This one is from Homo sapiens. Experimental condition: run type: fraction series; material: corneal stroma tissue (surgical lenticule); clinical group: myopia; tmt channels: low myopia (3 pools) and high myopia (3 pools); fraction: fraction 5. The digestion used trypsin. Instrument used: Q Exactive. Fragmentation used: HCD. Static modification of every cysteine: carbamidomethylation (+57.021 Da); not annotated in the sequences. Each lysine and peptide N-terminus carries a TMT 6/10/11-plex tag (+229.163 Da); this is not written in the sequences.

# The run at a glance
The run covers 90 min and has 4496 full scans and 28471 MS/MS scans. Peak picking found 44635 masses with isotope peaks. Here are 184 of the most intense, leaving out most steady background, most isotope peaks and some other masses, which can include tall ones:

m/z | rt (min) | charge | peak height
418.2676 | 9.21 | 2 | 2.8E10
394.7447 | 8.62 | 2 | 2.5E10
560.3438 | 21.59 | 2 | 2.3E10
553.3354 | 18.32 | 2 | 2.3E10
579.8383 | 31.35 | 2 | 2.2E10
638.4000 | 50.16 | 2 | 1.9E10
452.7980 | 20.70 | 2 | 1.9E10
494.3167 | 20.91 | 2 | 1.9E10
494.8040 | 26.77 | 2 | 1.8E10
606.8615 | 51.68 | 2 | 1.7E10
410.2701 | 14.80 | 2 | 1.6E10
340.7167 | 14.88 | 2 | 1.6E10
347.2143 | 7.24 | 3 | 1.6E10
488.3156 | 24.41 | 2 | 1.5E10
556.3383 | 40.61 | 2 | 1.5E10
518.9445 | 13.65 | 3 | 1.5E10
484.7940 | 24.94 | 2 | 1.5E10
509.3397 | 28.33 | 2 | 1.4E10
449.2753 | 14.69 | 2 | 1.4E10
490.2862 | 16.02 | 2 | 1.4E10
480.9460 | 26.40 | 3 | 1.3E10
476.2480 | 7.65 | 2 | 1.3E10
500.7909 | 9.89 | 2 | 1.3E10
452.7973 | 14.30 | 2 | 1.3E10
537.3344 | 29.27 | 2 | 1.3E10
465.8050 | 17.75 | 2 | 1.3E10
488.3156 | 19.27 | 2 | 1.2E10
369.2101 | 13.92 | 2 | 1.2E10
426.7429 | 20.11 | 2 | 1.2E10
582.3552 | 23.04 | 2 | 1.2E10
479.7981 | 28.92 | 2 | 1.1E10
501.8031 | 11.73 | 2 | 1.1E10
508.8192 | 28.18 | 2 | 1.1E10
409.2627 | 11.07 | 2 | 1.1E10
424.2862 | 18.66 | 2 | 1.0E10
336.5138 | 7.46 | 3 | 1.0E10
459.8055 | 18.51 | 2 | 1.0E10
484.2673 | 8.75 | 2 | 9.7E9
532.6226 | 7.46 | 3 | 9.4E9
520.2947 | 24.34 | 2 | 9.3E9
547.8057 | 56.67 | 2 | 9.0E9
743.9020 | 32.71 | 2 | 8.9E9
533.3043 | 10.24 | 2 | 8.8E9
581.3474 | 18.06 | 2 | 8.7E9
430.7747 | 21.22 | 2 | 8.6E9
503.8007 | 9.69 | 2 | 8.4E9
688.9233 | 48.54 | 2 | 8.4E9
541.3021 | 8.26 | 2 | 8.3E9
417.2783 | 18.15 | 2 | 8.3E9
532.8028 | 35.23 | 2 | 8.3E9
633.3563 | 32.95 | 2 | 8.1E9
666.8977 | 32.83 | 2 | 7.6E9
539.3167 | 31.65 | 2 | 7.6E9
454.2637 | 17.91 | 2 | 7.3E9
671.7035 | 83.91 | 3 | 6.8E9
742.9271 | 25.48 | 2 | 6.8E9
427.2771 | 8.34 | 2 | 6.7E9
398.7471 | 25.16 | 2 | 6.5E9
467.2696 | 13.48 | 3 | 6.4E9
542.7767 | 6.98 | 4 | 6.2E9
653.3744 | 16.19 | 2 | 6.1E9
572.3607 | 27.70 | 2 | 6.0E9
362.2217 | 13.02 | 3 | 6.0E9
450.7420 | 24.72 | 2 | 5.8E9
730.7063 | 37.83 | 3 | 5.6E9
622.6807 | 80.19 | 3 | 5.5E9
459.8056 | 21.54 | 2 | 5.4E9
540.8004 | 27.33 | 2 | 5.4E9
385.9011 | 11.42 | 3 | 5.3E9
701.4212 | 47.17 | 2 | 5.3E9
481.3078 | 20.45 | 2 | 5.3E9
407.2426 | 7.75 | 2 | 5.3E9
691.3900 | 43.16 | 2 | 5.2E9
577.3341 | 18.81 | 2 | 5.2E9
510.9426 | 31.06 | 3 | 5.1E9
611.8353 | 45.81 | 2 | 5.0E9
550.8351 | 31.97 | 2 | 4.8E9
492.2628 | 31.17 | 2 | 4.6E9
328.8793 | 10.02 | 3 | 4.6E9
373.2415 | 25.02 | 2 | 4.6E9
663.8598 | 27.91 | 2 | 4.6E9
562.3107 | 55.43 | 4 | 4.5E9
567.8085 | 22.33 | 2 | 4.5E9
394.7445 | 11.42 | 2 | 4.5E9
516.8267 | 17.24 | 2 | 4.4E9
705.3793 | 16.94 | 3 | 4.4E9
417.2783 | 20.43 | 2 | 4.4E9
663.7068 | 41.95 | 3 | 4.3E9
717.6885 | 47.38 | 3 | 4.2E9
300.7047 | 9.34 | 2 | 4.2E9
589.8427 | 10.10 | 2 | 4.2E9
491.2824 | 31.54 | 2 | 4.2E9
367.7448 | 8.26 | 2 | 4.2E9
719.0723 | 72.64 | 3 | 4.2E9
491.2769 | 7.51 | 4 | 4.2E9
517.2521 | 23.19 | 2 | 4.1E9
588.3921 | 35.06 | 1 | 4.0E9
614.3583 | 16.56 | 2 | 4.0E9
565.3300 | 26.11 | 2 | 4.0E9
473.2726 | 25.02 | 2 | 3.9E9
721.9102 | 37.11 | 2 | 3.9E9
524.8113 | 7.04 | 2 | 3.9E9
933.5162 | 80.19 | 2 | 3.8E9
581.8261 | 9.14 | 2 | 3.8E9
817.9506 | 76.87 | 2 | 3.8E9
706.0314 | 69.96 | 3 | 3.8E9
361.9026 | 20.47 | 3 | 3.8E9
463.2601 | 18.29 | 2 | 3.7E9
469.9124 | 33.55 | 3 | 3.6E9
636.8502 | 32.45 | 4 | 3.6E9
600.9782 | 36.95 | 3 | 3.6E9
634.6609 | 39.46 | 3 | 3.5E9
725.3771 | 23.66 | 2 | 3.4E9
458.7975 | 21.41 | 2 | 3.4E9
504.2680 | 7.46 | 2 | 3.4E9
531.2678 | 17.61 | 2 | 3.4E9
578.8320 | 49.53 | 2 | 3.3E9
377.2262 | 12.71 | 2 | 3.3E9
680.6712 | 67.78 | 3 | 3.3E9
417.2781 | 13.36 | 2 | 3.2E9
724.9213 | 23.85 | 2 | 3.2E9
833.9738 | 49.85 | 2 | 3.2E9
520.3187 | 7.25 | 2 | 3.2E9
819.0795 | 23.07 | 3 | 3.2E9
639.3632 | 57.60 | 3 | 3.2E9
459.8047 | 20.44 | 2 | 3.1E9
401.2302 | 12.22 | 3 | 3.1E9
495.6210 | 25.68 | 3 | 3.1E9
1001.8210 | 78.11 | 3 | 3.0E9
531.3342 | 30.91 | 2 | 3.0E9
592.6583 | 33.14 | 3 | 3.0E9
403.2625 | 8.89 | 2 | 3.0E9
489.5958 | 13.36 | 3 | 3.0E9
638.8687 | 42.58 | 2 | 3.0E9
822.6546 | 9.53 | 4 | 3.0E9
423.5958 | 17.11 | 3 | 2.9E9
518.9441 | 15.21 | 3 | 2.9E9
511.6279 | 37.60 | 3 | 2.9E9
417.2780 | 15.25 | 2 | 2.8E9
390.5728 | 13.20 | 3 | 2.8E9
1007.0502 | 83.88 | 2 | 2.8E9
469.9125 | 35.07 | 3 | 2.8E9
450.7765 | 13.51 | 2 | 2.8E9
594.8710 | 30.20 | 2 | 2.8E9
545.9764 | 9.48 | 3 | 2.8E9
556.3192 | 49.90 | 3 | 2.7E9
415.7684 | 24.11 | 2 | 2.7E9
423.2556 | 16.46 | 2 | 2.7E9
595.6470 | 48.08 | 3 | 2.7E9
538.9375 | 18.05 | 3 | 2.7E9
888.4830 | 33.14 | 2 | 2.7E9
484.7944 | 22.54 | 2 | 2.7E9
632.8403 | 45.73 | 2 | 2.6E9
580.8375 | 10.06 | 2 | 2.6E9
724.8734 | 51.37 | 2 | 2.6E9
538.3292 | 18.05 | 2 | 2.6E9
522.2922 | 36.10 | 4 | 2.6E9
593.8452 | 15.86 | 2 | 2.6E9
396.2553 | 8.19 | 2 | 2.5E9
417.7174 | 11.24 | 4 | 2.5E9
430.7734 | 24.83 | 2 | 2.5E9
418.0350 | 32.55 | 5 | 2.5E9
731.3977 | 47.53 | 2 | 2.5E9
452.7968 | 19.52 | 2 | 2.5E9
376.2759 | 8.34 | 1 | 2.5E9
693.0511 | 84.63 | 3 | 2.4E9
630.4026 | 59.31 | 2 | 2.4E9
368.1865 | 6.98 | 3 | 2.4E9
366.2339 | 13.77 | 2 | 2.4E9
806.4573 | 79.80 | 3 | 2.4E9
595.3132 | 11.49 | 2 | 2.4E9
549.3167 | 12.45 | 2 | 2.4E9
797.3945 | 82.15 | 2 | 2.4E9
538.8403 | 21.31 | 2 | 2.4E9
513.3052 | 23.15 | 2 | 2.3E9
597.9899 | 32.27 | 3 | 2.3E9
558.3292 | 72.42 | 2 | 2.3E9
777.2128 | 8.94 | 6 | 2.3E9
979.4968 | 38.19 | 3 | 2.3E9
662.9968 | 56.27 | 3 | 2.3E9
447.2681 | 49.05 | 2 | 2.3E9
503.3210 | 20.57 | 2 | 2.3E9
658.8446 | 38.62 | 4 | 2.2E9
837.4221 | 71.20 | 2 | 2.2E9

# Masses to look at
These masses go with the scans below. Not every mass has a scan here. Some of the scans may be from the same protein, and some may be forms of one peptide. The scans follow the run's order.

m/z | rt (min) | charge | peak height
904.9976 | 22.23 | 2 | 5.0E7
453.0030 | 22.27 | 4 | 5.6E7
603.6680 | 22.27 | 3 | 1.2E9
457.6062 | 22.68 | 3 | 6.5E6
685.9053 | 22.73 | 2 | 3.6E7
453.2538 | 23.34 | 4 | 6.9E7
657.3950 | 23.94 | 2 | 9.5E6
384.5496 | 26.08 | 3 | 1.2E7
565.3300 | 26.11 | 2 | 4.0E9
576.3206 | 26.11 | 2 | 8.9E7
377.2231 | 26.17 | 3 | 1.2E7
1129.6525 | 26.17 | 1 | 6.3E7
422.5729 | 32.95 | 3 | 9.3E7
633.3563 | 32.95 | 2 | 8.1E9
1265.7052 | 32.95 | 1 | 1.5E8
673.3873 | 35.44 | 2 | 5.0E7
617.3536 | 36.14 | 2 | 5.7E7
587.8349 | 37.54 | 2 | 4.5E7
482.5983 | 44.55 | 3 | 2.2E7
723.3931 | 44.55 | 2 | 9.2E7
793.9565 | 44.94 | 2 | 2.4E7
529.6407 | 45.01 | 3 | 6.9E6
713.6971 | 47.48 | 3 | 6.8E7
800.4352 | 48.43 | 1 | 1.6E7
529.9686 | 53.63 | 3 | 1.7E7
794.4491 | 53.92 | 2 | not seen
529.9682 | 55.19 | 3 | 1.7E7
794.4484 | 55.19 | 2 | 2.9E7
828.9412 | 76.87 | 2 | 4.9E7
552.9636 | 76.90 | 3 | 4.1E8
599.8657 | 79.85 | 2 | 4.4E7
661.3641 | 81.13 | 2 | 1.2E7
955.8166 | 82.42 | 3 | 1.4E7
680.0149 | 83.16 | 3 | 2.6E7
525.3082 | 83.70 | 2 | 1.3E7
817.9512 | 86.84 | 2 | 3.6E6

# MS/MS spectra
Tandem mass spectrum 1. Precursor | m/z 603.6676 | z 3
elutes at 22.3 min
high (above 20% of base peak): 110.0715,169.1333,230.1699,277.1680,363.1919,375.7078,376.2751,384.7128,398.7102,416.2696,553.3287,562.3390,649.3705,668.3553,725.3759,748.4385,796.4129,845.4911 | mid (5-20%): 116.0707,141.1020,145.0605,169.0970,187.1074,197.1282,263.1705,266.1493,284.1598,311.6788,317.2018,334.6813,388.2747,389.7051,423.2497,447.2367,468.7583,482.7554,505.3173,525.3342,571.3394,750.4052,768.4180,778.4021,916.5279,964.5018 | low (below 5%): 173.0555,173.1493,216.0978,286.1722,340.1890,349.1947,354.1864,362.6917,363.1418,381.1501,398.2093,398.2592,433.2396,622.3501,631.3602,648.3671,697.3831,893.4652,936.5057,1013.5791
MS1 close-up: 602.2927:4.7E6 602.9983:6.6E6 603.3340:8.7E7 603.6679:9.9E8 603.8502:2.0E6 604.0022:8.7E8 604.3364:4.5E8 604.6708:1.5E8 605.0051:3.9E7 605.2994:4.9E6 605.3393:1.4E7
What each peak is: H immonium (110.0715); internal AP-CO (141.1020); internal SG (145.0605); internal AP (169.0970); internal PV-CO (169.1333); internal N[+0.9840]G (173.0555); internal VS (187.1074); internal PV (197.1282); cleaved tag (230.1699); internal PAP (266.1493); b3(2+) (277.1680); internal PVS (284.1598); b1 (317.2018); b4(2+) (334.6813); b5-H2O(2+) (354.1864); b5(2+) (363.1919); y1 (376.2751); internal HN[+0.9840]GA (381.1501); a2 (388.2747); b6-H2O(2+) (389.7051); b2-H2O (398.2592); b6(2+) (398.7102); b2 (416.2696); y6(2+) (423.2497); b7(2+) (447.2367); b8(2+) (482.7554); y2 (505.3173); a3 (525.3342); b3 (553.3287); y3 (562.3390); y4-H2O (631.3602); y4 (649.3705); b4 (668.3553); a5 (697.3831); b5 (725.3759); y5 (748.4385); a6 (768.4180); b6-H2O (778.4021); b6 (796.4129); y6 (845.4911); b7 (893.4652); y7 (916.5279); a8 (936.5057); b8 (964.5018); y8 (1013.5791)
Candidates, best first:
  SVHN[+0.9840]GAPAPVSGEK	99%
From: Collagen alpha-3(VI) chain (COL6A3, P12111)

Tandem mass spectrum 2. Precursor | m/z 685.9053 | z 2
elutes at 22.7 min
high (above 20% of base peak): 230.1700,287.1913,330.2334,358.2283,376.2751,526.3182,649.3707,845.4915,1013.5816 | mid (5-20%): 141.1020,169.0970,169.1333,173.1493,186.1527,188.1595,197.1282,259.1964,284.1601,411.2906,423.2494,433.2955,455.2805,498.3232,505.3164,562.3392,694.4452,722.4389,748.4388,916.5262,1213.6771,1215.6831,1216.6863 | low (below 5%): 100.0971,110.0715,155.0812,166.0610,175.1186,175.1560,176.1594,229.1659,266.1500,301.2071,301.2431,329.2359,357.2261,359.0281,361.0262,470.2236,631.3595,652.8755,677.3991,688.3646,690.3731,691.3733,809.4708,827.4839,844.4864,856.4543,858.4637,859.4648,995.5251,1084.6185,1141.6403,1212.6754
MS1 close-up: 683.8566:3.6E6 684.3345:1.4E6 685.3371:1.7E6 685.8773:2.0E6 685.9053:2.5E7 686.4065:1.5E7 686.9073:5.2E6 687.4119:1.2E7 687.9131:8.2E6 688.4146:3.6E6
Against scan 1, this peptide measures about 438.18 Da lighter. The peaks in common include scan 1's y2, y3, y4, y5, y6, y6(2+), y7 and y8. Moved by the same mass: scan 1's b5 to 287.1913 (b1 here), b6 to 358.2283 (b2 here), b7 to 455.2805 (b3 here), b8 to 526.3182 (b4 here).
What each peak is: internal AP-CO (141.1020); internal AP (169.0970); internal PV-CO (169.1333); internal PV (197.1282); cleaved tag (230.1700); a1 (259.1964); internal PAP (266.1500); internal PVS (284.1601); b1 (287.1913); a2 (330.2334); b2 (358.2283); y1 (376.2751); y6(2+) (423.2494); b3 (455.2805); internal PVSGE (470.2236); a4 (498.3232); y2 (505.3164); b4 (526.3182); y3 (562.3392); y4-H2O (631.3595); y4 (649.3707); a6 (694.4452); b6 (722.4389); y5 (748.4388); b7 (809.4708); y6-H2O (827.4839); y6 (845.4915); y7 (916.5262); b9 (995.5251); y8 (1013.5816); y9 (1084.6185)
Candidates, best first:
  GAPAPVSGEK	99%
From: Collagen alpha-3(VI) chain (COL6A3, P12111)

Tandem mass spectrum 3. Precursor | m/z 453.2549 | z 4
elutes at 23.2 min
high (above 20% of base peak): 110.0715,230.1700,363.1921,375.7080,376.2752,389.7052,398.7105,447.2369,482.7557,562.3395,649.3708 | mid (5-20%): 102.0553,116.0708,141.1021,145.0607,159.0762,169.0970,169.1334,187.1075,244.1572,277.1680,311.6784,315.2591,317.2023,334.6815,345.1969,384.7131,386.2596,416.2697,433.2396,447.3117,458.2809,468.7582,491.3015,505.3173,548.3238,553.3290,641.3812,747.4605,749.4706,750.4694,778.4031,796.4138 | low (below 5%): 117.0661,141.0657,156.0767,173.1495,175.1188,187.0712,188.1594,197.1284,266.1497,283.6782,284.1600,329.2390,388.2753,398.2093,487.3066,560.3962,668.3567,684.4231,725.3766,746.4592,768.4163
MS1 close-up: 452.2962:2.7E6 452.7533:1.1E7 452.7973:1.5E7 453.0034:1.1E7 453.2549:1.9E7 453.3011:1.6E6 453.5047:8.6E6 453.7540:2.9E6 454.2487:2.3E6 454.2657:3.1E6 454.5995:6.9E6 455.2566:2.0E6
What each peak is: E immonium (102.0553); H immonium (110.0715); internal SG-CO (117.0661); internal AP-CO (141.1021); internal SG (145.0607); internal GE-CO (159.0762); internal AP (169.0970); internal PV-CO (169.1334); internal GE (187.0712); internal VS (187.1075); internal PV (197.1284); cleaved tag (230.1700); y2-H2O(2+) (244.1572); internal PAP (266.1497); b3(2+) (277.1680); internal PVS (284.1600); b1 (317.2023); b4(2+) (334.6815); b5(2+) (363.1921); y1 (376.2752); a2 (388.2753); b6-H2O(2+) (389.7052); b6(2+) (398.7105); b2 (416.2697); b7(2+) (447.2369); b8(2+) (482.7557); y2-H2O (487.3066); y2 (505.3173); b3 (553.3290); y3 (562.3395); y4 (649.3708); b4 (668.3567); b5 (725.3766); a6 (768.4163); b6-H2O (778.4031); b6 (796.4138)
Candidates, best first:
  SVHN[+0.9840]GAPAPVSGEK with an M+1 precursor	90%
From: Collagen alpha-3(VI) chain (COL6A3, P12111)

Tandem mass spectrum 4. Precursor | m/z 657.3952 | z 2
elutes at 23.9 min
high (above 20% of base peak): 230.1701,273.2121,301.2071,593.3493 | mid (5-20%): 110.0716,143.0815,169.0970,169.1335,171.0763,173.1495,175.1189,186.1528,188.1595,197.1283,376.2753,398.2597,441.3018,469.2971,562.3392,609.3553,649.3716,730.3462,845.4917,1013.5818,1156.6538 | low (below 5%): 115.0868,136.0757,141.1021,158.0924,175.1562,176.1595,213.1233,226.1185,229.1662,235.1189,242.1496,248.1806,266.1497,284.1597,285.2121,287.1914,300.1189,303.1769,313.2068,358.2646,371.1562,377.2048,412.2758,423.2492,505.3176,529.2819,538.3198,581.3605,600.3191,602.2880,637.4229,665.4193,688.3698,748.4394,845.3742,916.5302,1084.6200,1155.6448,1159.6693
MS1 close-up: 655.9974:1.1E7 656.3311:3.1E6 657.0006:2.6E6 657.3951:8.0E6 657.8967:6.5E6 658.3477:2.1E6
Compared with scan 2, the neutral mass is about 57.02 Da lighter. Shared peaks include that scan's y2, y3, y4, y5, y6, y6(2+), y7 and y8. Shifted by that mass: scan 2's b2 to 301.2071 (b1 here), b3 to 398.2597 (b2 here), b4 to 469.2971 (b3 here), b6 to 665.4193 (b5 here).
What each peak is: cleaved tag (230.1701); internal PAP (266.1497); a1 (273.2121); internal PVS (284.1597); b1 (301.2071); y1-H2O (358.2646); y1 (376.2753); b2 (398.2597); y6(2+) (423.2492); a3 (441.3018); b3 (469.2971); y2 (505.3176); y3 (562.3392); a5 (637.4229); y4 (649.3716); b5 (665.4193); y5 (748.4394); y6 (845.4917); y7 (916.5302); y8 (1013.5818)
Candidates, best first:
  APAPVSGEK	99%
From: Collagen alpha-3(VI) chain (COL6A3, P12111)

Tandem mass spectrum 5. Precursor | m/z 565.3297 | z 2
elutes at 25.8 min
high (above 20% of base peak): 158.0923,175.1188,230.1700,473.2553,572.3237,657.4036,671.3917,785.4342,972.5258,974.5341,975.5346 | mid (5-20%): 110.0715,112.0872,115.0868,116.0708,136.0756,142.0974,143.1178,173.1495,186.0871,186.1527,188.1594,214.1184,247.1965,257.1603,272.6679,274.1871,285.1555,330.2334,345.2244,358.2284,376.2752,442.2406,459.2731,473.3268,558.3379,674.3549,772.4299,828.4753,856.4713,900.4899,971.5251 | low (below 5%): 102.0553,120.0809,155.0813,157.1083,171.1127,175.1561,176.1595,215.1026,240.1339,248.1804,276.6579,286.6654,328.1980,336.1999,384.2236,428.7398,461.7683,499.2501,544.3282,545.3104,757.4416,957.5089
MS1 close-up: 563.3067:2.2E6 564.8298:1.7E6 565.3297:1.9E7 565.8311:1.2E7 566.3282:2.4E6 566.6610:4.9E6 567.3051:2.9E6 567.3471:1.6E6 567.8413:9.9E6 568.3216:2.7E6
What each peak is: R-NH3 immonium (112.0872); internal AV-CO (143.1178); y1-H2O (157.1083); y1-NH3 (158.0923); internal AV (171.1127); y1 (175.1188); internal NA (186.0871); internal VN (214.1184); internal DV (215.1026); cleaved tag (230.1700); y2-NH3 (257.1603); y2 (274.1871); internal VNA (285.1555); y3-NH3 (328.1980); a1 (330.2334); y3 (345.2244); b1 (358.2284); internal VVNA (384.2236); y4-NH3 (442.2406); b2 (473.2553); a3 (544.3282); y5 (558.3379); b3 (572.3237); y6 (657.4036); b4 (671.3917); a5 (757.4416); y7 (772.4299); b5 (785.4342); a6 (828.4753); b6 (856.4713)
Candidates, best first:
  QDVVNAVR	99%
From: Collagen alpha-3(VI) chain (COL6A3, P12111)

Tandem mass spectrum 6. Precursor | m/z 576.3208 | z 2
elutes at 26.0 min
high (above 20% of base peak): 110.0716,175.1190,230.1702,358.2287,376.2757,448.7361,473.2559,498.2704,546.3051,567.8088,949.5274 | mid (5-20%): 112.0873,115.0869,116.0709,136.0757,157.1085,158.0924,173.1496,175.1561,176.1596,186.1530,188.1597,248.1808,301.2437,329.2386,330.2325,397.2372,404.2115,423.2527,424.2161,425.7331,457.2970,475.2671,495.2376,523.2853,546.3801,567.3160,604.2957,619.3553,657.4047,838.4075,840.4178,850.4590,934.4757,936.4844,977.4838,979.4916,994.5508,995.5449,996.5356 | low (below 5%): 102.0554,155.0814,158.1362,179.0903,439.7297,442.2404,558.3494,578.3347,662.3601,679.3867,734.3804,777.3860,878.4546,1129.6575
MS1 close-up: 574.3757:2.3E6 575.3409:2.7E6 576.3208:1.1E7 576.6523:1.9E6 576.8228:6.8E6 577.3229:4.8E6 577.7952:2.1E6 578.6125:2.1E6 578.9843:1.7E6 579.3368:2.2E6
Relative to scan 5, the neutral mass is about 21.98 Da heavier. The peaks in common include that scan's b1, y1 and y6. Moved by the same mass: scan 5's b2 to 495.2376, b6 to 878.4546.
What each peak is: R-NH3 immonium (112.0873); y1-H2O (157.1085); y1-NH3 (158.0924); y1 (175.1190); cleaved tag (230.1702); a1 (330.2325); b1 (358.2287); y4-NH3 (442.2404); b2 (495.2376); precursor-H2O(2+) (567.3160); precursor-NH3(2+) (567.8088); y6 (657.4047); y7-NH3 (777.3860); a6 (850.4590); b6 (878.4546)
Candidates, best first:
  QDVVNAVR with a sodium ion in place of a proton (+21.982 Da); the site is not settled	90%
From: Collagen alpha-3(VI) chain (COL6A3, P12111)

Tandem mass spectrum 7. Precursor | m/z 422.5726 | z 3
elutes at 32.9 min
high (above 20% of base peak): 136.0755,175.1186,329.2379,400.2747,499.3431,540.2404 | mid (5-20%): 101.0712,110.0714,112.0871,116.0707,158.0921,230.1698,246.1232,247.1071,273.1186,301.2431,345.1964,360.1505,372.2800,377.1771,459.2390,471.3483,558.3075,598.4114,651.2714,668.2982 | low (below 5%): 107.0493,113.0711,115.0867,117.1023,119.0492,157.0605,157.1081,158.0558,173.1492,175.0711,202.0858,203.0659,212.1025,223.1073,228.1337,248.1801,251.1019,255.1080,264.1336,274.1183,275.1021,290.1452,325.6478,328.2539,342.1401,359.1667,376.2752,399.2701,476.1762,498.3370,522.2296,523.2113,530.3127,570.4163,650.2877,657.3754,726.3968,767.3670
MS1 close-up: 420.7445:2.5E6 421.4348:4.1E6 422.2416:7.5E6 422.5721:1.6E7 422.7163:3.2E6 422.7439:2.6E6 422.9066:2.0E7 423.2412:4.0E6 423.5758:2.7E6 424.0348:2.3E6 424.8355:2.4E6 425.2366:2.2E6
What each peak is: Q immonium (101.0712); R-NH3 immonium (112.0871); Y immonium (136.0755); y1-H2O (157.1081); y1-NH3 (158.0921); internal SD-CO (175.0711); y1 (175.1186); internal SD (203.0659); internal YS-CO (223.1073); internal VQ (228.1337); cleaved tag (230.1698); internal YS (251.1019); y2-NH3 (273.1186); y2 (290.1452); a1 (301.2431); y5-H2O(2+) (325.6478); b1 (329.2379); y3-H2O (359.1667); y3-NH3 (360.1505); a2 (372.2800); y3 (377.1771); b2 (400.2747); a3 (471.3483); b3 (499.3431); y4-H2O (522.2296); y4-NH3 (523.2113); y4 (540.2404); a4 (570.4163); b4 (598.4114); y5-H2O (650.2877); y5-NH3 (651.2714); y5 (668.2982); y6 (767.3670)
Candidates, best first:
  VAVVQYSDR	99%
From: Collagen alpha-3(VI) chain (COL6A3, P12111)

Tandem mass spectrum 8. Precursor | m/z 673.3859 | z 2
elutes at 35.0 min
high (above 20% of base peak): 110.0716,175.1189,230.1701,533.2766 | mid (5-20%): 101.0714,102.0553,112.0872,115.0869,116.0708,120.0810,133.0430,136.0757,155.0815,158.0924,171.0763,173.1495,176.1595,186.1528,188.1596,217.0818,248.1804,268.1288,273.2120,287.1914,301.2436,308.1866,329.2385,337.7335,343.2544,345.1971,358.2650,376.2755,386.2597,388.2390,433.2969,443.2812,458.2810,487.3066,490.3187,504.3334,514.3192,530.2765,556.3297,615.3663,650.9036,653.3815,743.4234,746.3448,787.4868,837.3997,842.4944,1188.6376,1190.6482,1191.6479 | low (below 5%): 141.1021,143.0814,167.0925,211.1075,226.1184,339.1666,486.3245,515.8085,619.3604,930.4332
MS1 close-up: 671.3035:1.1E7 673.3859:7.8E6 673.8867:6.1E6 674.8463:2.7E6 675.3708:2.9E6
What each peak is: Q immonium (101.0714); E immonium (102.0553); R-NH3 immonium (112.0872); y1-NH3 (158.0924); y1 (175.1189); cleaved tag (230.1701); b1 (287.1914); b2 (388.2390); b3 (487.3066); b4 (615.3663); b5 (743.4234); b6 (842.4944)
Candidates, best first:
  GTVQQVISER	99%
From: Collagen alpha-3(VI) chain (COL6A3, P12111)

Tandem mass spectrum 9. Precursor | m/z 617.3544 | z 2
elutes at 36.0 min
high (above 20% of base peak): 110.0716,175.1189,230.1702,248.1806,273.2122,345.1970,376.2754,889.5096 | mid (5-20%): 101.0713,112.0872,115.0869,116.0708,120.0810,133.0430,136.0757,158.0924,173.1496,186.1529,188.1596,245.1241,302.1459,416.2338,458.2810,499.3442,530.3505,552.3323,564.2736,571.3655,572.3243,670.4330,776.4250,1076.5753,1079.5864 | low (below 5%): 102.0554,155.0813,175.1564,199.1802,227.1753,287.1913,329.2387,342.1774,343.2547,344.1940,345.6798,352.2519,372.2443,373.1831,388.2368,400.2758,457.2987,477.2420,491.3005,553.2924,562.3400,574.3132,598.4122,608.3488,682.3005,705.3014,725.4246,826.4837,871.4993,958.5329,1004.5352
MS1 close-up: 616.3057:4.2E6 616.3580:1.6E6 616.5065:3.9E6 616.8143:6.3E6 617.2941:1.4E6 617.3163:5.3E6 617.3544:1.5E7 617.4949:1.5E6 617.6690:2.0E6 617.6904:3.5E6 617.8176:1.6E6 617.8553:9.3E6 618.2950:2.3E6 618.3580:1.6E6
What each peak is: R-NH3 immonium (112.0872); y1-NH3 (158.0924); y1 (175.1189); cleaved tag (230.1702); y2-NH3 (245.1241); y3-NH3 (302.1459); b1 (345.1970); y4-NH3 (373.1831); b2 (458.2810); y5 (477.2420); y6 (564.2736); b3 (571.3655); precursor-H2O(2+) (608.3488); b4 (670.4330); y8 (776.4250); b6-H2O (826.4837); y9-H2O (871.4993); y9 (889.5096)
Candidates, best first:
  N[+0.9840]ILVSSAGSR	99%
From: Collagen alpha-3(VI) chain (COL6A3, P12111)

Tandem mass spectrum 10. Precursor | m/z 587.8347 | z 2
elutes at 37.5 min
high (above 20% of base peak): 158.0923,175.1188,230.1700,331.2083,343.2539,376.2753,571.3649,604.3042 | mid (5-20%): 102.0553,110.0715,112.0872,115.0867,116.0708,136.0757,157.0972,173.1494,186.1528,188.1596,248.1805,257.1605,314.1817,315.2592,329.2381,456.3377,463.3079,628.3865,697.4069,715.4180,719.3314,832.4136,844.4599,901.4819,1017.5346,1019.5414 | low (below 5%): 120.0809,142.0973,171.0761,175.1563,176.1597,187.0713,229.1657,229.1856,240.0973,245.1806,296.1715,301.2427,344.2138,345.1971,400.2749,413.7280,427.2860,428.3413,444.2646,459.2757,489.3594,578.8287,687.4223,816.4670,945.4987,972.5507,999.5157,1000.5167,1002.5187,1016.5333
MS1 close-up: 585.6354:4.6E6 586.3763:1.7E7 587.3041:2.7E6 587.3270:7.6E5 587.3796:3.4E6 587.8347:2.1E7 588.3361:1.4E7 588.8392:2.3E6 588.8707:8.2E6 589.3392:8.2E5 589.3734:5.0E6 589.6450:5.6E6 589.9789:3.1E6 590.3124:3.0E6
What each peak is: E immonium (102.0553); R-NH3 immonium (112.0872); internal GV (157.0972); y1-NH3 (158.0923); y1 (175.1188); internal EG (187.0713); cleaved tag (230.1700); y2-NH3 (257.1605); y3-NH3 (314.1817); a1 (315.2592); y3 (331.2083); b1 (343.2539); a2 (428.3413); b2 (456.3377); b3 (571.3649); precursor-H2O(2+) (578.8287); y6 (604.3042); b4 (628.3865); a5 (687.4223); b5-H2O (697.4069); b5 (715.4180); y7 (719.3314); a6 (816.4670); y8 (832.4136); b6 (844.4599); b7 (901.4819)
Candidates, best first:
  LLDGSEGVR	99%
From: Collagen alpha-3(VI) chain (COL6A3, P12111)

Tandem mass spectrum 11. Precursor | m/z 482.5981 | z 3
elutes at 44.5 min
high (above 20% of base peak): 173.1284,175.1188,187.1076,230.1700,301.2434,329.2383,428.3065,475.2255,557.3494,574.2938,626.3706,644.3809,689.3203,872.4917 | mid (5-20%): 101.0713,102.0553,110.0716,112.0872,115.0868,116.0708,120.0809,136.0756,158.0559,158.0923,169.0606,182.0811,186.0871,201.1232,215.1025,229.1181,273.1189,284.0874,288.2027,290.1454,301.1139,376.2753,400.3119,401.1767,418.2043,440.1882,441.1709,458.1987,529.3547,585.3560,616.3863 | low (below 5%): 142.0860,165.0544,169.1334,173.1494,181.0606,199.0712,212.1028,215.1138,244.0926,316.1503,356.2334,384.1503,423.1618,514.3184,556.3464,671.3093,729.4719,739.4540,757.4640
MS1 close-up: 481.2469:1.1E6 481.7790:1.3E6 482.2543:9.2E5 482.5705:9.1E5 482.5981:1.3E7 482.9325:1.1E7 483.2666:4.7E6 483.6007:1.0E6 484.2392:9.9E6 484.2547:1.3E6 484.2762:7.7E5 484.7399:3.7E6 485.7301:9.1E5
What each peak is: Q immonium (101.0713); E immonium (102.0553); R-NH3 immonium (112.0872); y1-NH3 (158.0923); internal SL-CO (173.1284); y1 (175.1188); internal GQ (186.0871); internal DV-CO (187.1076); internal SL (201.1232); internal DV (215.1025); internal VE (229.1181); cleaved tag (230.1700); internal QD (244.0926); y2-NH3 (273.1189); y2 (290.1454); internal GQD (301.1139); a1 (301.2434); internal VES (316.1503); b1 (329.2383); a2 (400.3119); y3-NH3 (401.1767); y3 (418.2043); b2 (428.3065); y4-NH3 (458.1987); y4 (475.2255); a3 (529.3547); b3 (557.3494); y5 (574.2938); a4 (616.3863); b4-H2O (626.3706); b4 (644.3809); y6-H2O (671.3093); y6 (689.3203); a5 (729.4719); b5-H2O (739.4540); b5 (757.4640); b6 (872.4917)
Candidates, best first:
  VVESLDVGQDR	99%
From: Collagen alpha-3(VI) chain (COL6A3, P12111)

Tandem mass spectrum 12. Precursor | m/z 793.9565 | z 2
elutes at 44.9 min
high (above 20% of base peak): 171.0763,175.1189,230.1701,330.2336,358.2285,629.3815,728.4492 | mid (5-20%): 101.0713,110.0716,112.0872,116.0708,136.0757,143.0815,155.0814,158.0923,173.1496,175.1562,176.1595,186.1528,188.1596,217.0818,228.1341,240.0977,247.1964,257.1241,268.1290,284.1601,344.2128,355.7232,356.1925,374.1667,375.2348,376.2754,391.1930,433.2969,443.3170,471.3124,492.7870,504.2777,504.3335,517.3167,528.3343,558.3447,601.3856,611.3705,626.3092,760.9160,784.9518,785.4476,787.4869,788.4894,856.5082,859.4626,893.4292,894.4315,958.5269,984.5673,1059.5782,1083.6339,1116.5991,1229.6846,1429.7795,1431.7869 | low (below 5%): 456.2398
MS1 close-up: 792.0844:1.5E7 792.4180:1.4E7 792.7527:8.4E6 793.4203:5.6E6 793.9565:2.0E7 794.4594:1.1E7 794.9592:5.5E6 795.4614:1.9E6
Against scan 8, the neutral mass is about 241.14 Da heavier. Recurring here: that scan's y1. Shifted by that mass: that scan's b1 to 528.3343 (b3 here), b2 to 629.3815 (b4 here), b3 to 728.4492 (b5 here), b4 to 856.5082 (b6 here), b5 to 984.5673 (b7 here).
What each peak is: Q immonium (101.0713); R-NH3 immonium (112.0872); y1-NH3 (158.0923); y1 (175.1189); internal SE (217.0818); internal VQ (228.1341); cleaved tag (230.1701); internal QQ (257.1241); a1 (330.2336); internal VQQ (356.1925); b1 (358.2285); y3-NH3 (374.1667); y3 (391.1930); a2 (443.3170); b2 (471.3124); y4 (504.2777); b3 (528.3343); a4 (601.3856); b4-H2O (611.3705); b4 (629.3815); b5 (728.4492); precursor-H2O(2+) (784.9518); precursor-NH3(2+) (785.4476); b6 (856.5082); y7 (859.4626); y8 (958.5269); b7 (984.5673); y9 (1059.5782); b8 (1083.6339); y10 (1116.5991); y11 (1229.6846)
Candidates, best first:
  QLGTVQQVISER	99%
From: Collagen alpha-3(VI) chain (COL6A3, P12111)

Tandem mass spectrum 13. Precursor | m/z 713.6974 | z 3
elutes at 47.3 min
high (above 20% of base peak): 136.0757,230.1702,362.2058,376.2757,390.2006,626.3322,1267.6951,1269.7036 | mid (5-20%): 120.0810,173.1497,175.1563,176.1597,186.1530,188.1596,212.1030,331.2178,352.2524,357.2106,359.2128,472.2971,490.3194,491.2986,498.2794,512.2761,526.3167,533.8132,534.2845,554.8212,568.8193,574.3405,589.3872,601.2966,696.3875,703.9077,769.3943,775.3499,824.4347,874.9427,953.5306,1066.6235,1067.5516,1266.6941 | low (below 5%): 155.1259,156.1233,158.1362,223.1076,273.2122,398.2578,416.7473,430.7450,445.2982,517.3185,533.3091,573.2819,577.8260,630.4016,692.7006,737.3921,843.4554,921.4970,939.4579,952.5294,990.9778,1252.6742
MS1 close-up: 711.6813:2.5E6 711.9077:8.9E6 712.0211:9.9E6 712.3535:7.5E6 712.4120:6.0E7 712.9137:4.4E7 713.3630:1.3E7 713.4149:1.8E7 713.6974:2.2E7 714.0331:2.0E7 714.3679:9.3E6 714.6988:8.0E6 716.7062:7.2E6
What each peak is: F immonium (120.0810); Y immonium (136.0757); cleaved tag (230.1702); b1 (331.2178); b4(2+) (357.2106); y1 (376.2757); b5(2+) (430.7450); y2 (491.2986); b6(2+) (512.2761); b7(2+) (568.8193); y3-CH4SO (574.3405); b8(2+) (626.3322); b4-NH3 (696.3875); y5-CH4SO (824.4347); b5-NH3 (843.4554); y6-CH4SO (939.4579)
Candidates, best first:
  TRPEFYLN[+0.9840]SYM[+15.9949]N[+0.9840]K	98%
From: Collagen alpha-3(VI) chain (COL6A3, P12111)

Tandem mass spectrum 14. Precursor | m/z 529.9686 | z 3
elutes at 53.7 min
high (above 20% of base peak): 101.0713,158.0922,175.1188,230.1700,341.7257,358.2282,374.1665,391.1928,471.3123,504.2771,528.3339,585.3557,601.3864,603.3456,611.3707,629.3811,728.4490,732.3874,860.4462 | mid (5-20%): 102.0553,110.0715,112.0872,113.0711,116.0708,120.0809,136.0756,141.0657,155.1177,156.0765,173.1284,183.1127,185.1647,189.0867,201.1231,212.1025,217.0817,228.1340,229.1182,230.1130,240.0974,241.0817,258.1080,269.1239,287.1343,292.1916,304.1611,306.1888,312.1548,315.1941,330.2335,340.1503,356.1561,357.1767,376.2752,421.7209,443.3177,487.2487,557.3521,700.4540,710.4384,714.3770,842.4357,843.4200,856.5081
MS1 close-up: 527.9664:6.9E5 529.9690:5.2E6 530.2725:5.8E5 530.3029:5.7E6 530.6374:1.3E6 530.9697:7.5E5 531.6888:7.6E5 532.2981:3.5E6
Relative to scan 12, the neutral mass is about 0.99 Da heavier. Recurring here: scan 12's b2, b3, b4, b5, b6, y1, y3 and y4. Moved by the same mass: scan 12's y7 to 860.4462.
What each peak is: Q immonium (101.0713); E immonium (102.0553); R-NH3 immonium (112.0872); y1-NH3 (158.0922); internal TV-CO (173.1284); y1 (175.1188); internal TV-H2O (183.1127); internal SE-CO (189.0867); internal TV (201.1231); internal SE (217.0817); internal VQ (228.1340); internal Q[+0.9840]V (229.1182); internal QQ[+0.9840]-CO (230.1130); cleaved tag (230.1700); internal QQ[+0.9840] (258.1080); y2-NH3 (287.1343); y2 (304.1611); a1 (330.2335); internal VQQ[+0.9840] (357.1767); b1 (358.2282); y3-NH3 (374.1665); y3 (391.1928); y7-H2O(2+) (421.7209); a2 (443.3177); b2 (471.3123); y4-NH3 (487.2487); y4 (504.2771); b3 (528.3339); a4 (601.3864); y5 (603.3456); b4-H2O (611.3707); b4 (629.3811); a5 (700.4540); b5-H2O (710.4384); y6-H2O (714.3770); b5 (728.4490); y6 (732.3874); y7-H2O (842.4357); y7-NH3 (843.4200); b6 (856.5081); y7 (860.4462)
Candidates, best first:
  QLGTVQQ[+0.9840]VISER	99%
From: Collagen alpha-3(VI) chain (COL6A3, P12111)

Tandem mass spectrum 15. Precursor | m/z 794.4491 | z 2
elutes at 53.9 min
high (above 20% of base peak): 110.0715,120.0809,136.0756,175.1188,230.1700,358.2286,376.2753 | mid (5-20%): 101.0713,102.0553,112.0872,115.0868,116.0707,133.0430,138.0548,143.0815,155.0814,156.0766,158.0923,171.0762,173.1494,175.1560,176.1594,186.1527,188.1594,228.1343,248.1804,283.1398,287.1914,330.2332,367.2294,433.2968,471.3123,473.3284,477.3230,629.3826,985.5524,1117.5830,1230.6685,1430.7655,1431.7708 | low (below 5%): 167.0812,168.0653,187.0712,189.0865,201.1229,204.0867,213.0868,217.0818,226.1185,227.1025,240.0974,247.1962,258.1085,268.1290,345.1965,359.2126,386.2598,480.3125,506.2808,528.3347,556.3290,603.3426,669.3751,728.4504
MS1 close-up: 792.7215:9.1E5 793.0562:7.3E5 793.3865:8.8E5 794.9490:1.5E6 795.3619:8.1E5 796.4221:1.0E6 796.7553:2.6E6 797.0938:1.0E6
Same neutral mass as scan 14, in a different charge state and at about the same time. Recurring here: scan 14's b1, b2, b3, b4, b5, y1 and y5.
What each peak is: Q immonium (101.0713); E immonium (102.0553); R-NH3 immonium (112.0872); y1-NH3 (158.0923); y1 (175.1188); cleaved tag (230.1700); a1 (330.2332); b1 (358.2286); b2 (471.3123); b3 (528.3347); y5 (603.3426); b4 (629.3826); b5 (728.4504); b7 (985.5524); y10 (1117.5830); y11 (1230.6685)
Candidates, best first:
  QLGTVQQ[+0.9840]VISER	55%
  QLGTVQ[+0.9840]QVISER	45%
From: Collagen alpha-3(VI) chain (COL6A3, P12111)

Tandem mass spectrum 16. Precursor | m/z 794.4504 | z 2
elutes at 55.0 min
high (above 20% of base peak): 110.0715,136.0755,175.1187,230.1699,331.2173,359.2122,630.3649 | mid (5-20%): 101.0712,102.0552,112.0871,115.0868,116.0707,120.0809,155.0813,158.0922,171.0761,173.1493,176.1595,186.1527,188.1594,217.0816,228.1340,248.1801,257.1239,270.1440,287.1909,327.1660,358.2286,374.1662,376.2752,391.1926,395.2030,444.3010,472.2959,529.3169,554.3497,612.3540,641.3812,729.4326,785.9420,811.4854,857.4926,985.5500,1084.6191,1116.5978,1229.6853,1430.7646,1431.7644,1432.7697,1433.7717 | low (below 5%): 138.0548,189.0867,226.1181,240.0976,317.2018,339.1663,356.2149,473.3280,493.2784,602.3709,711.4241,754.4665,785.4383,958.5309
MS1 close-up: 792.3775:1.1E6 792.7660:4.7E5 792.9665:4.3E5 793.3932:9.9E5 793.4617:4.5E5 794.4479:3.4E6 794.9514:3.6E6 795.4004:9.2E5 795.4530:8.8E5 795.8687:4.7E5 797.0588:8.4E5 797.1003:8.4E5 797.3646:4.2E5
Relative to scan 12, this peptide measures about 0.99 Da heavier. Shared peaks include that scan's y1, y3, y8, y10 and y11. Shifted by that mass: that scan's b1 to 359.2122, b2 to 472.2959, b3 to 529.3169, b4 to 630.3649, b5 to 729.4326.
What each peak is: Q immonium (101.0712); E immonium (102.0552); R-NH3 immonium (112.0871); y1-NH3 (158.0922); y1 (175.1187); internal SE-CO (189.0867); internal SE (217.0816); internal VQ (228.1340); cleaved tag (230.1699); internal QQ (257.1239); a1 (331.2173); b1 (359.2122); y3-NH3 (374.1662); y3 (391.1926); a2 (444.3010); b2 (472.2959); b3 (529.3169); a4 (602.3709); b4-H2O (612.3540); b4 (630.3649); b5-H2O (711.4241); b5 (729.4326); precursor-H2O(2+) (785.4383); precursor-H2O(2+) iso1 (785.9420); b6 (857.4926); y8 (958.5309); b7 (985.5500); b8 (1084.6191); y10 (1116.5978); y11 (1229.6853)
Candidates, best first:
  Q[+0.9840]LGTVQQVISER	99%
From: Collagen alpha-3(VI) chain (COL6A3, P12111)

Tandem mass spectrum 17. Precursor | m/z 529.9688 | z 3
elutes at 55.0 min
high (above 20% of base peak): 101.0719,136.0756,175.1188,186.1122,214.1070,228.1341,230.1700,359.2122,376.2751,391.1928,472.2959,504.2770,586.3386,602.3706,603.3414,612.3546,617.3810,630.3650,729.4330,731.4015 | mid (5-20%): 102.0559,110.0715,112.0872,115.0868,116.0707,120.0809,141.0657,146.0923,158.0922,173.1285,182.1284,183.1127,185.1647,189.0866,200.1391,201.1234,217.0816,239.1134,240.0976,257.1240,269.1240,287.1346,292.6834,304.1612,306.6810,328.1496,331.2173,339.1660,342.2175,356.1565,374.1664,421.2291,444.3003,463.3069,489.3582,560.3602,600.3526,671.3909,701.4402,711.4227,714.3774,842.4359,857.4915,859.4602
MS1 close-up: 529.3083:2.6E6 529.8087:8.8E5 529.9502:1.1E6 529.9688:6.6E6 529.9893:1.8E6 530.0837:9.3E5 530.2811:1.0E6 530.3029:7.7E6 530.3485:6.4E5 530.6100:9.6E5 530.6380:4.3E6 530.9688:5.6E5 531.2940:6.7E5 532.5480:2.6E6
Same precursor as scan 14. A modification may sit on another residue here, which would move the fragments between the two sites. The peaks in common include scan 14's y1, y2, y3, y4 and y5.
What each peak is: Q immonium (101.0719); E immonium (102.0559); R-NH3 immonium (112.0872); y1-NH3 (158.0922); internal TV-CO (173.1285); y1 (175.1188); internal TV-H2O (183.1127); internal SE-CO (189.0866); internal VQ-CO (200.1391); internal TV (201.1234); internal SE (217.0816); internal VQ (228.1341); cleaved tag (230.1700); internal QQ (257.1240); y2-NH3 (287.1346); y2 (304.1612); a1 (331.2173); b1 (359.2122); y3-NH3 (374.1664); y3 (391.1928); y7-H2O(2+) (421.2291); a2 (444.3003); b2 (472.2959); y4 (504.2770); a4 (602.3706); y5 (603.3414); b4-H2O (612.3546); b4 (630.3650); a5 (701.4402); b5-H2O (711.4227); y6-NH3 (714.3774); b5 (729.4330); y6 (731.4015); y7-NH3 (842.4359); b6 (857.4915); y7 (859.4602)
Candidates, best first:
  Q[+0.9840]LGTVQQVISER	99%
From: Collagen alpha-3(VI) chain (COL6A3, P12111)

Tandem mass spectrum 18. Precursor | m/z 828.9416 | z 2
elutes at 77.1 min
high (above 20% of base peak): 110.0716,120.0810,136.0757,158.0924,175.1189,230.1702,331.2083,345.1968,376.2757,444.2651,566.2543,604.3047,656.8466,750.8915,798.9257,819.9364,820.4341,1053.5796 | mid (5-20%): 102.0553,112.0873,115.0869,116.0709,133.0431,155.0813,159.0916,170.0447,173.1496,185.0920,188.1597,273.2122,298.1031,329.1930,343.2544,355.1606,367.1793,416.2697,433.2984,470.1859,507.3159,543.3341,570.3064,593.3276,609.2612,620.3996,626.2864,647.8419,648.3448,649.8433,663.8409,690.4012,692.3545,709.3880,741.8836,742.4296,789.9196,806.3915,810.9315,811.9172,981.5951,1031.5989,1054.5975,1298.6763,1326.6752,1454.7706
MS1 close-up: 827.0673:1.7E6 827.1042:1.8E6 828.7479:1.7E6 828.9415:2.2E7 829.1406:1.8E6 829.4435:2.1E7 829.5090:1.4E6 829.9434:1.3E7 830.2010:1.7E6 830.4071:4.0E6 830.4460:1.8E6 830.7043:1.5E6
Relative to scan 10, the neutral mass is about 482.21 Da heavier. The peaks in common include scan 10's y1, y3 and y6. Moved by the same mass: scan 10's b3 to 1053.5796 (b7 here), b6 to 1326.6752 (b10 here).
What each peak is: E immonium (102.0553); R-NH3 immonium (112.0873); F immonium (120.0810); y1-NH3 (158.0924); y1 (175.1189); cleaved tag (230.1702); y3 (331.2083); b1 (345.1968); a2 (416.2697); b2 (444.2651); b3 (543.3341); y6 (604.3047); y12-H2O(2+) (647.8419); y12-H2O(2+) iso1 (648.3448); y12(2+) (656.8466); b4 (690.4012); precursor-H2O(2+) (819.9364); precursor-NH3(2+) (820.4341); b7 (1053.5796); a10 (1298.6763); b10 (1326.6752)
Candidates, best first:
  DVVFLLDGSEGVR plus a sodium ion in place of a proton (+21.982 Da), site not determined	90%
From: Collagen alpha-3(VI) chain (COL6A3, P12111)

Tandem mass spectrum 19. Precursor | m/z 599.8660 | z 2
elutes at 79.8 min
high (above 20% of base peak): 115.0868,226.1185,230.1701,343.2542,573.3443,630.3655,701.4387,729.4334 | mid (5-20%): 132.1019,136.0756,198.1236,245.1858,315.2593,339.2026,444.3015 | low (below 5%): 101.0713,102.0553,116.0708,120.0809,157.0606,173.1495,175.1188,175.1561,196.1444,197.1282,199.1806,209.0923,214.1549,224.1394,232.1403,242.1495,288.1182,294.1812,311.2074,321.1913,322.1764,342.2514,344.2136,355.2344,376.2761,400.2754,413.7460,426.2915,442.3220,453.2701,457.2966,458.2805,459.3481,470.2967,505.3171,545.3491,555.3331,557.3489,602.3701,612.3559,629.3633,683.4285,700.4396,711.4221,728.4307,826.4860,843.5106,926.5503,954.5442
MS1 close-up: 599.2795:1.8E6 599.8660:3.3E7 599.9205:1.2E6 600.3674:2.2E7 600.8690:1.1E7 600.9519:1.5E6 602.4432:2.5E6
What each peak is: Q immonium (101.0713); E immonium (102.0553); y1 (132.1019); internal VP (197.1282); internal PQ-CO (198.1236); internal QL-CO (214.1549); internal PQ (226.1185); cleaved tag (230.1701); internal QL (242.1495); y2 (245.1858); internal TEG (288.1182); a1 (315.2593); internal PQL (339.2026); b1 (343.2542); y3-H2O (355.2344); b2-H2O (426.2915); b2 (444.3015); y4-NH3 (453.2701); y4 (470.2967); a3 (545.3491); b3-H2O (555.3331); b3 (573.3443); a4 (602.3701); b4-H2O (612.3559); b4 (630.3655); a5 (701.4387); b5-H2O (711.4221); b5 (729.4334); b6 (826.4860); a7 (926.5503); b7 (954.5442)
Candidates, best first:
  ITEGVPQLL	99%
From: Collagen alpha-3(VI) chain (COL6A3, P12111)

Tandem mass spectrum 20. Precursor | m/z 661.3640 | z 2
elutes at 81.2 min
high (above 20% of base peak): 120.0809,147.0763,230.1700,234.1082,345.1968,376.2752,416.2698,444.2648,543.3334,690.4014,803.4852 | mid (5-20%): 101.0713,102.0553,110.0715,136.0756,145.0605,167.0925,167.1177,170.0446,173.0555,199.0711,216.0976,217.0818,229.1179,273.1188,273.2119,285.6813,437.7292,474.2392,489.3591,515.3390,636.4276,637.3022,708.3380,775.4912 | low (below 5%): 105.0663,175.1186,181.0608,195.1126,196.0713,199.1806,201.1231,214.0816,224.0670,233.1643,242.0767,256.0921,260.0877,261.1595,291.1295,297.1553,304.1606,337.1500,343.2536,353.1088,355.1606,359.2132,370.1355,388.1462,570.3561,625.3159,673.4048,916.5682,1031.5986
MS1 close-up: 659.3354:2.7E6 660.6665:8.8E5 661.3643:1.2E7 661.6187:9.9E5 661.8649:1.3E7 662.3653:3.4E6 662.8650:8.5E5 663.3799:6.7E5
What each peak is: Q immonium (101.0713); F immonium (120.0809); internal GS (145.0605); y1 (147.0763); internal DG (173.0555); internal ID-CO (201.1231); y2-H2O (216.0976); y2-NH3 (217.0818); internal ID (229.1179); cleaved tag (230.1700); internal FL-CO (233.1643); y2 (234.1082); internal DGS-H2O (242.0767); internal DGS (260.0877); internal FL (261.1595); y3-H2O (273.1188); y3 (291.1295); b1 (345.1968); y4-H2O (388.1462); a2 (416.2698); b2 (444.2648); a3 (515.3390); b3 (543.3334); b4 (690.4014); a5 (775.4912); b5 (803.4852); b6 (916.5682); b7 (1031.5986)
Candidates, best first:
  DVVFLIDGSQ	99%
From: Collagen alpha-3(VI) chain (COL6A3, P12111)

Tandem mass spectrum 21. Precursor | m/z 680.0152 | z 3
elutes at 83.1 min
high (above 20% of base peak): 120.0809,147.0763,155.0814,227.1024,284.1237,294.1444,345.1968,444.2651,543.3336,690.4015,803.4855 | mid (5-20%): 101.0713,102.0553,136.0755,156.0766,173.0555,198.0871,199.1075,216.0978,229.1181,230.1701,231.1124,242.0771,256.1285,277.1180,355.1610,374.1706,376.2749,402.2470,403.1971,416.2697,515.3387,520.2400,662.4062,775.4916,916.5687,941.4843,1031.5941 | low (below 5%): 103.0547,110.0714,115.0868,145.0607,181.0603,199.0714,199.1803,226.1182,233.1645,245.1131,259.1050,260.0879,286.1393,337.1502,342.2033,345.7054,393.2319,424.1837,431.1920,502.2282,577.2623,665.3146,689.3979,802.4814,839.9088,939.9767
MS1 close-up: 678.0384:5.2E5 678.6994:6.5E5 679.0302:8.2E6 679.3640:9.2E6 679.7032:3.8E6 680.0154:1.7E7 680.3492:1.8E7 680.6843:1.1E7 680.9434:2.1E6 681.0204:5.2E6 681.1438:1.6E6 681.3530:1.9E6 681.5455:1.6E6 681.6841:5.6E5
Compared with scan 20, the neutral mass is about 716.31 Da heavier. The peaks in common include scan 20's b1, b2, b3, b4, b5, b6, b7 and y1.
What each peak is: Q immonium (101.0713); E immonium (102.0553); F immonium (120.0809); internal GS (145.0607); y1 (147.0763); internal GP (155.0814); internal DG (173.0555); internal SQ-H2O (198.0871); internal PE-CO (199.1075); internal SQ (216.0978); internal AGP (226.1182); internal PE (227.1024); internal ID (229.1181); cleaved tag (230.1701); internal DGS-H2O (242.0771); internal DGS (260.0879); y2-NH3 (277.1180); internal GPE (284.1237); internal IDG (286.1393); y2 (294.1444); internal LID (342.2033); b1 (345.1968); internal AGPE (355.1610); internal PEF (374.1706); a2 (416.2697); internal GPEF (431.1920); b2 (444.2651); y4-H2O (502.2282); a3 (515.3387); y4 (520.2400); b3 (543.3336); y5 (577.2623); a4 (662.4062); b4 (690.4015); a5 (775.4916); b5 (803.4855); b6 (916.5687); b7 (1031.5941)
Candidates, best first:
  DVVFLIDGSQSAGPEFQ	99%
From: Collagen alpha-3(VI) chain (COL6A3, P12111)

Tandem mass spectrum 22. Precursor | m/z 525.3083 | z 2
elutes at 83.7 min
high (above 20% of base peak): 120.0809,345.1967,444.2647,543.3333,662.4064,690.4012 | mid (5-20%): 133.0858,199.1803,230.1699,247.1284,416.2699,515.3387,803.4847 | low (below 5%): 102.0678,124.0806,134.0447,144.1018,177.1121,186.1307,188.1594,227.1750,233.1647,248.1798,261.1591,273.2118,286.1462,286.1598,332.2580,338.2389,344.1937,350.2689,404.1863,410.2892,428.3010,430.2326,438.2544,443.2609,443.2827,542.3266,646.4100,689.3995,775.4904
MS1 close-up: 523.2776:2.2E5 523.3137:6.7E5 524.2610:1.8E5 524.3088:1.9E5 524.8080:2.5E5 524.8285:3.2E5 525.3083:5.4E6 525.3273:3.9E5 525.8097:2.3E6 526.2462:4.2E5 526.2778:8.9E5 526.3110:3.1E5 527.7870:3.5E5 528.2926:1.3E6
What each peak is: F immonium (120.0809); y1 (134.0447); internal LL-CO (199.1803); internal LL (227.1750); cleaved tag (230.1699); internal FL-CO (233.1647); y2 (247.1284); internal FL (261.1591); b1 (345.1967); a2 (416.2699); b2 (444.2647); a3 (515.3387); b3 (543.3333); a4 (662.4064); b4 (690.4012); a5 (775.4904); b5 (803.4847)
Candidates, best first:
  DVVFLLD	50%
  DVVFLID	50%
From: Collagen alpha-3(VI) chain (COL6A3, P12111) (or a close relative)

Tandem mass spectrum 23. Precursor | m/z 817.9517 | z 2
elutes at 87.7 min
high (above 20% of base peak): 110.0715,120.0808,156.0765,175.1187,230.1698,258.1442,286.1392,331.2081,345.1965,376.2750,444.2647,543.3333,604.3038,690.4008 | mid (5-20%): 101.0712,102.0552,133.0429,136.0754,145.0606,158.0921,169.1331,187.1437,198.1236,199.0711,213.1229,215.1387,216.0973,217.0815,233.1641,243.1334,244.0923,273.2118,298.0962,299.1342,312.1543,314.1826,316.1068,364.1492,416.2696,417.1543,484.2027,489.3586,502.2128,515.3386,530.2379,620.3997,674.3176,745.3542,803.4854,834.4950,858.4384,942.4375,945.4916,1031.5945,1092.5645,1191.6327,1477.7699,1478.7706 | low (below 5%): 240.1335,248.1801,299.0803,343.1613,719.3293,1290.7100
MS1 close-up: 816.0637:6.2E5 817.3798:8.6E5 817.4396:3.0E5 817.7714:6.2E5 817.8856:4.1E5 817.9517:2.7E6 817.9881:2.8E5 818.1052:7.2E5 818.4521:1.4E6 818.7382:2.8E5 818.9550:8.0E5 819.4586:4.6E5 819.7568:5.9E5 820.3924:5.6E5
Against scan 18, the neutral mass is about 21.98 Da lighter. Recurring here: scan 18's b1, b2, b3, b4, y1, y3 and y6. Shifted by that mass: scan 18's b7 to 1031.5945.
What each peak is: E immonium (102.0552); F immonium (120.0808); internal GS (145.0606); y1-NH3 (158.0921); y1 (175.1187); internal SE-H2O (199.0711); internal SE (217.0815); cleaved tag (230.1698); internal LDG (286.1392); y3-NH3 (314.1826); y3 (331.2081); b1 (345.1965); a2 (416.2696); b2 (444.2647); a3 (515.3386); b3 (543.3333); y6 (604.3038); b4 (690.4008); y7 (719.3293); b5 (803.4854); y9 (945.4916); b7 (1031.5945); y10 (1092.5645); y11 (1191.6327); y12 (1290.7100)
Candidates, best first:
  DVVFLLDGSEGVR	99%
From: Collagen alpha-3(VI) chain (COL6A3, P12111)

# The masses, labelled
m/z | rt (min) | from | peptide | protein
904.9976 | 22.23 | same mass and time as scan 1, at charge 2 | SVHN[+0.9840]GAPAPVSGEK | COL6A3
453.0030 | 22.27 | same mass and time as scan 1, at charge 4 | SVHN[+0.9840]GAPAPVSGEK | COL6A3
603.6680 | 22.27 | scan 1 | SVHN[+0.9840]GAPAPVSGEK | COL6A3
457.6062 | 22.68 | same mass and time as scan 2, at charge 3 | GAPAPVSGEK | COL6A3
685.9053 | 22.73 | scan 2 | GAPAPVSGEK | COL6A3
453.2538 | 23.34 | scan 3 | SVHN[+0.9840]GAPAPVSGEK with an M+1 precursor | COL6A3
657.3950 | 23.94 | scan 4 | APAPVSGEK | COL6A3
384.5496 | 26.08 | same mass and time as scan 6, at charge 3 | QDVVNAVR and a sodium ion in place of a proton (+21.982 Da), position not fixed by the fragments | COL6A3
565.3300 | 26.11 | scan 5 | QDVVNAVR | COL6A3
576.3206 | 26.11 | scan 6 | QDVVNAVR with a sodium ion in place of a proton (+21.982 Da) (unlocalised) | COL6A3
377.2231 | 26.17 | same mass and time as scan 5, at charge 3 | QDVVNAVR | COL6A3
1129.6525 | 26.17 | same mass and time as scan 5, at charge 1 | QDVVNAVR | COL6A3
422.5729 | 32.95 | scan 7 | VAVVQYSDR | COL6A3
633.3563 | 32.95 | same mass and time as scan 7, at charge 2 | VAVVQYSDR | COL6A3
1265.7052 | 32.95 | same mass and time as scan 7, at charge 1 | VAVVQYSDR | COL6A3
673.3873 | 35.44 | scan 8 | GTVQQVISER | COL6A3
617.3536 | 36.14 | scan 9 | N[+0.9840]ILVSSAGSR | COL6A3
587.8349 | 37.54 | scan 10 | LLDGSEGVR | COL6A3
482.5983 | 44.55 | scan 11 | VVESLDVGQDR | COL6A3
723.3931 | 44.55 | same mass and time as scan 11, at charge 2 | VVESLDVGQDR | COL6A3
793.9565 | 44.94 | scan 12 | QLGTVQQVISER | COL6A3
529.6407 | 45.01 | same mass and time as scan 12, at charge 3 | QLGTVQQVISER | COL6A3
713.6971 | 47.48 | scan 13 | TRPEFYLN[+0.9840]SYM[+15.9949]N[+0.9840]K | COL6A3
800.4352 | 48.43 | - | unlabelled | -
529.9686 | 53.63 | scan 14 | QLGTVQQ[+0.9840]VISER | COL6A3
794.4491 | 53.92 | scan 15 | QLGTVQQ[+0.9840]VISER (site uncertain) | COL6A3
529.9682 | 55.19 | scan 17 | Q[+0.9840]LGTVQQVISER | COL6A3
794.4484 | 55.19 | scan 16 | Q[+0.9840]LGTVQQVISER | COL6A3
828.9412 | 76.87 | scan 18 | DVVFLLDGSEGVR with a sodium ion in place of a proton (+21.982 Da) (unlocalised) | COL6A3
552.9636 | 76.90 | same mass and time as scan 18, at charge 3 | DVVFLLDGSEGVR plus a sodium ion in place of a proton (+21.982 Da), site not determined | COL6A3
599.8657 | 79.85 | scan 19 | ITEGVPQLL | COL6A3
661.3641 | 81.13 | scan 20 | DVVFLIDGSQ | COL6A3
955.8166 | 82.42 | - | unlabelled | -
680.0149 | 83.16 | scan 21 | DVVFLIDGSQSAGPEFQ | COL6A3
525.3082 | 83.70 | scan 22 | DVVFLLD (I or L uncertain) | COL6A3 (or a close relative)
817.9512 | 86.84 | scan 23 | DVVFLLDGSEGVR | COL6A3

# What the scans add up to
- Scans 1, 2, 3, 4, 5, 6, 7, 8, 9, 10, 11, 12, 13, 14, 15, 16, 17, 18, 19, 20, 21, 22 and 23: 16 peptides of Collagen alpha-3(VI) chain (COL6A3, P12111). These scans cover residues 1015-1041, 1054-1064, 1067-1096, 1118-1136, 1193-1204 and 1233-1249 of its 3177 residues. 1 of the peptides could also come from a close relative.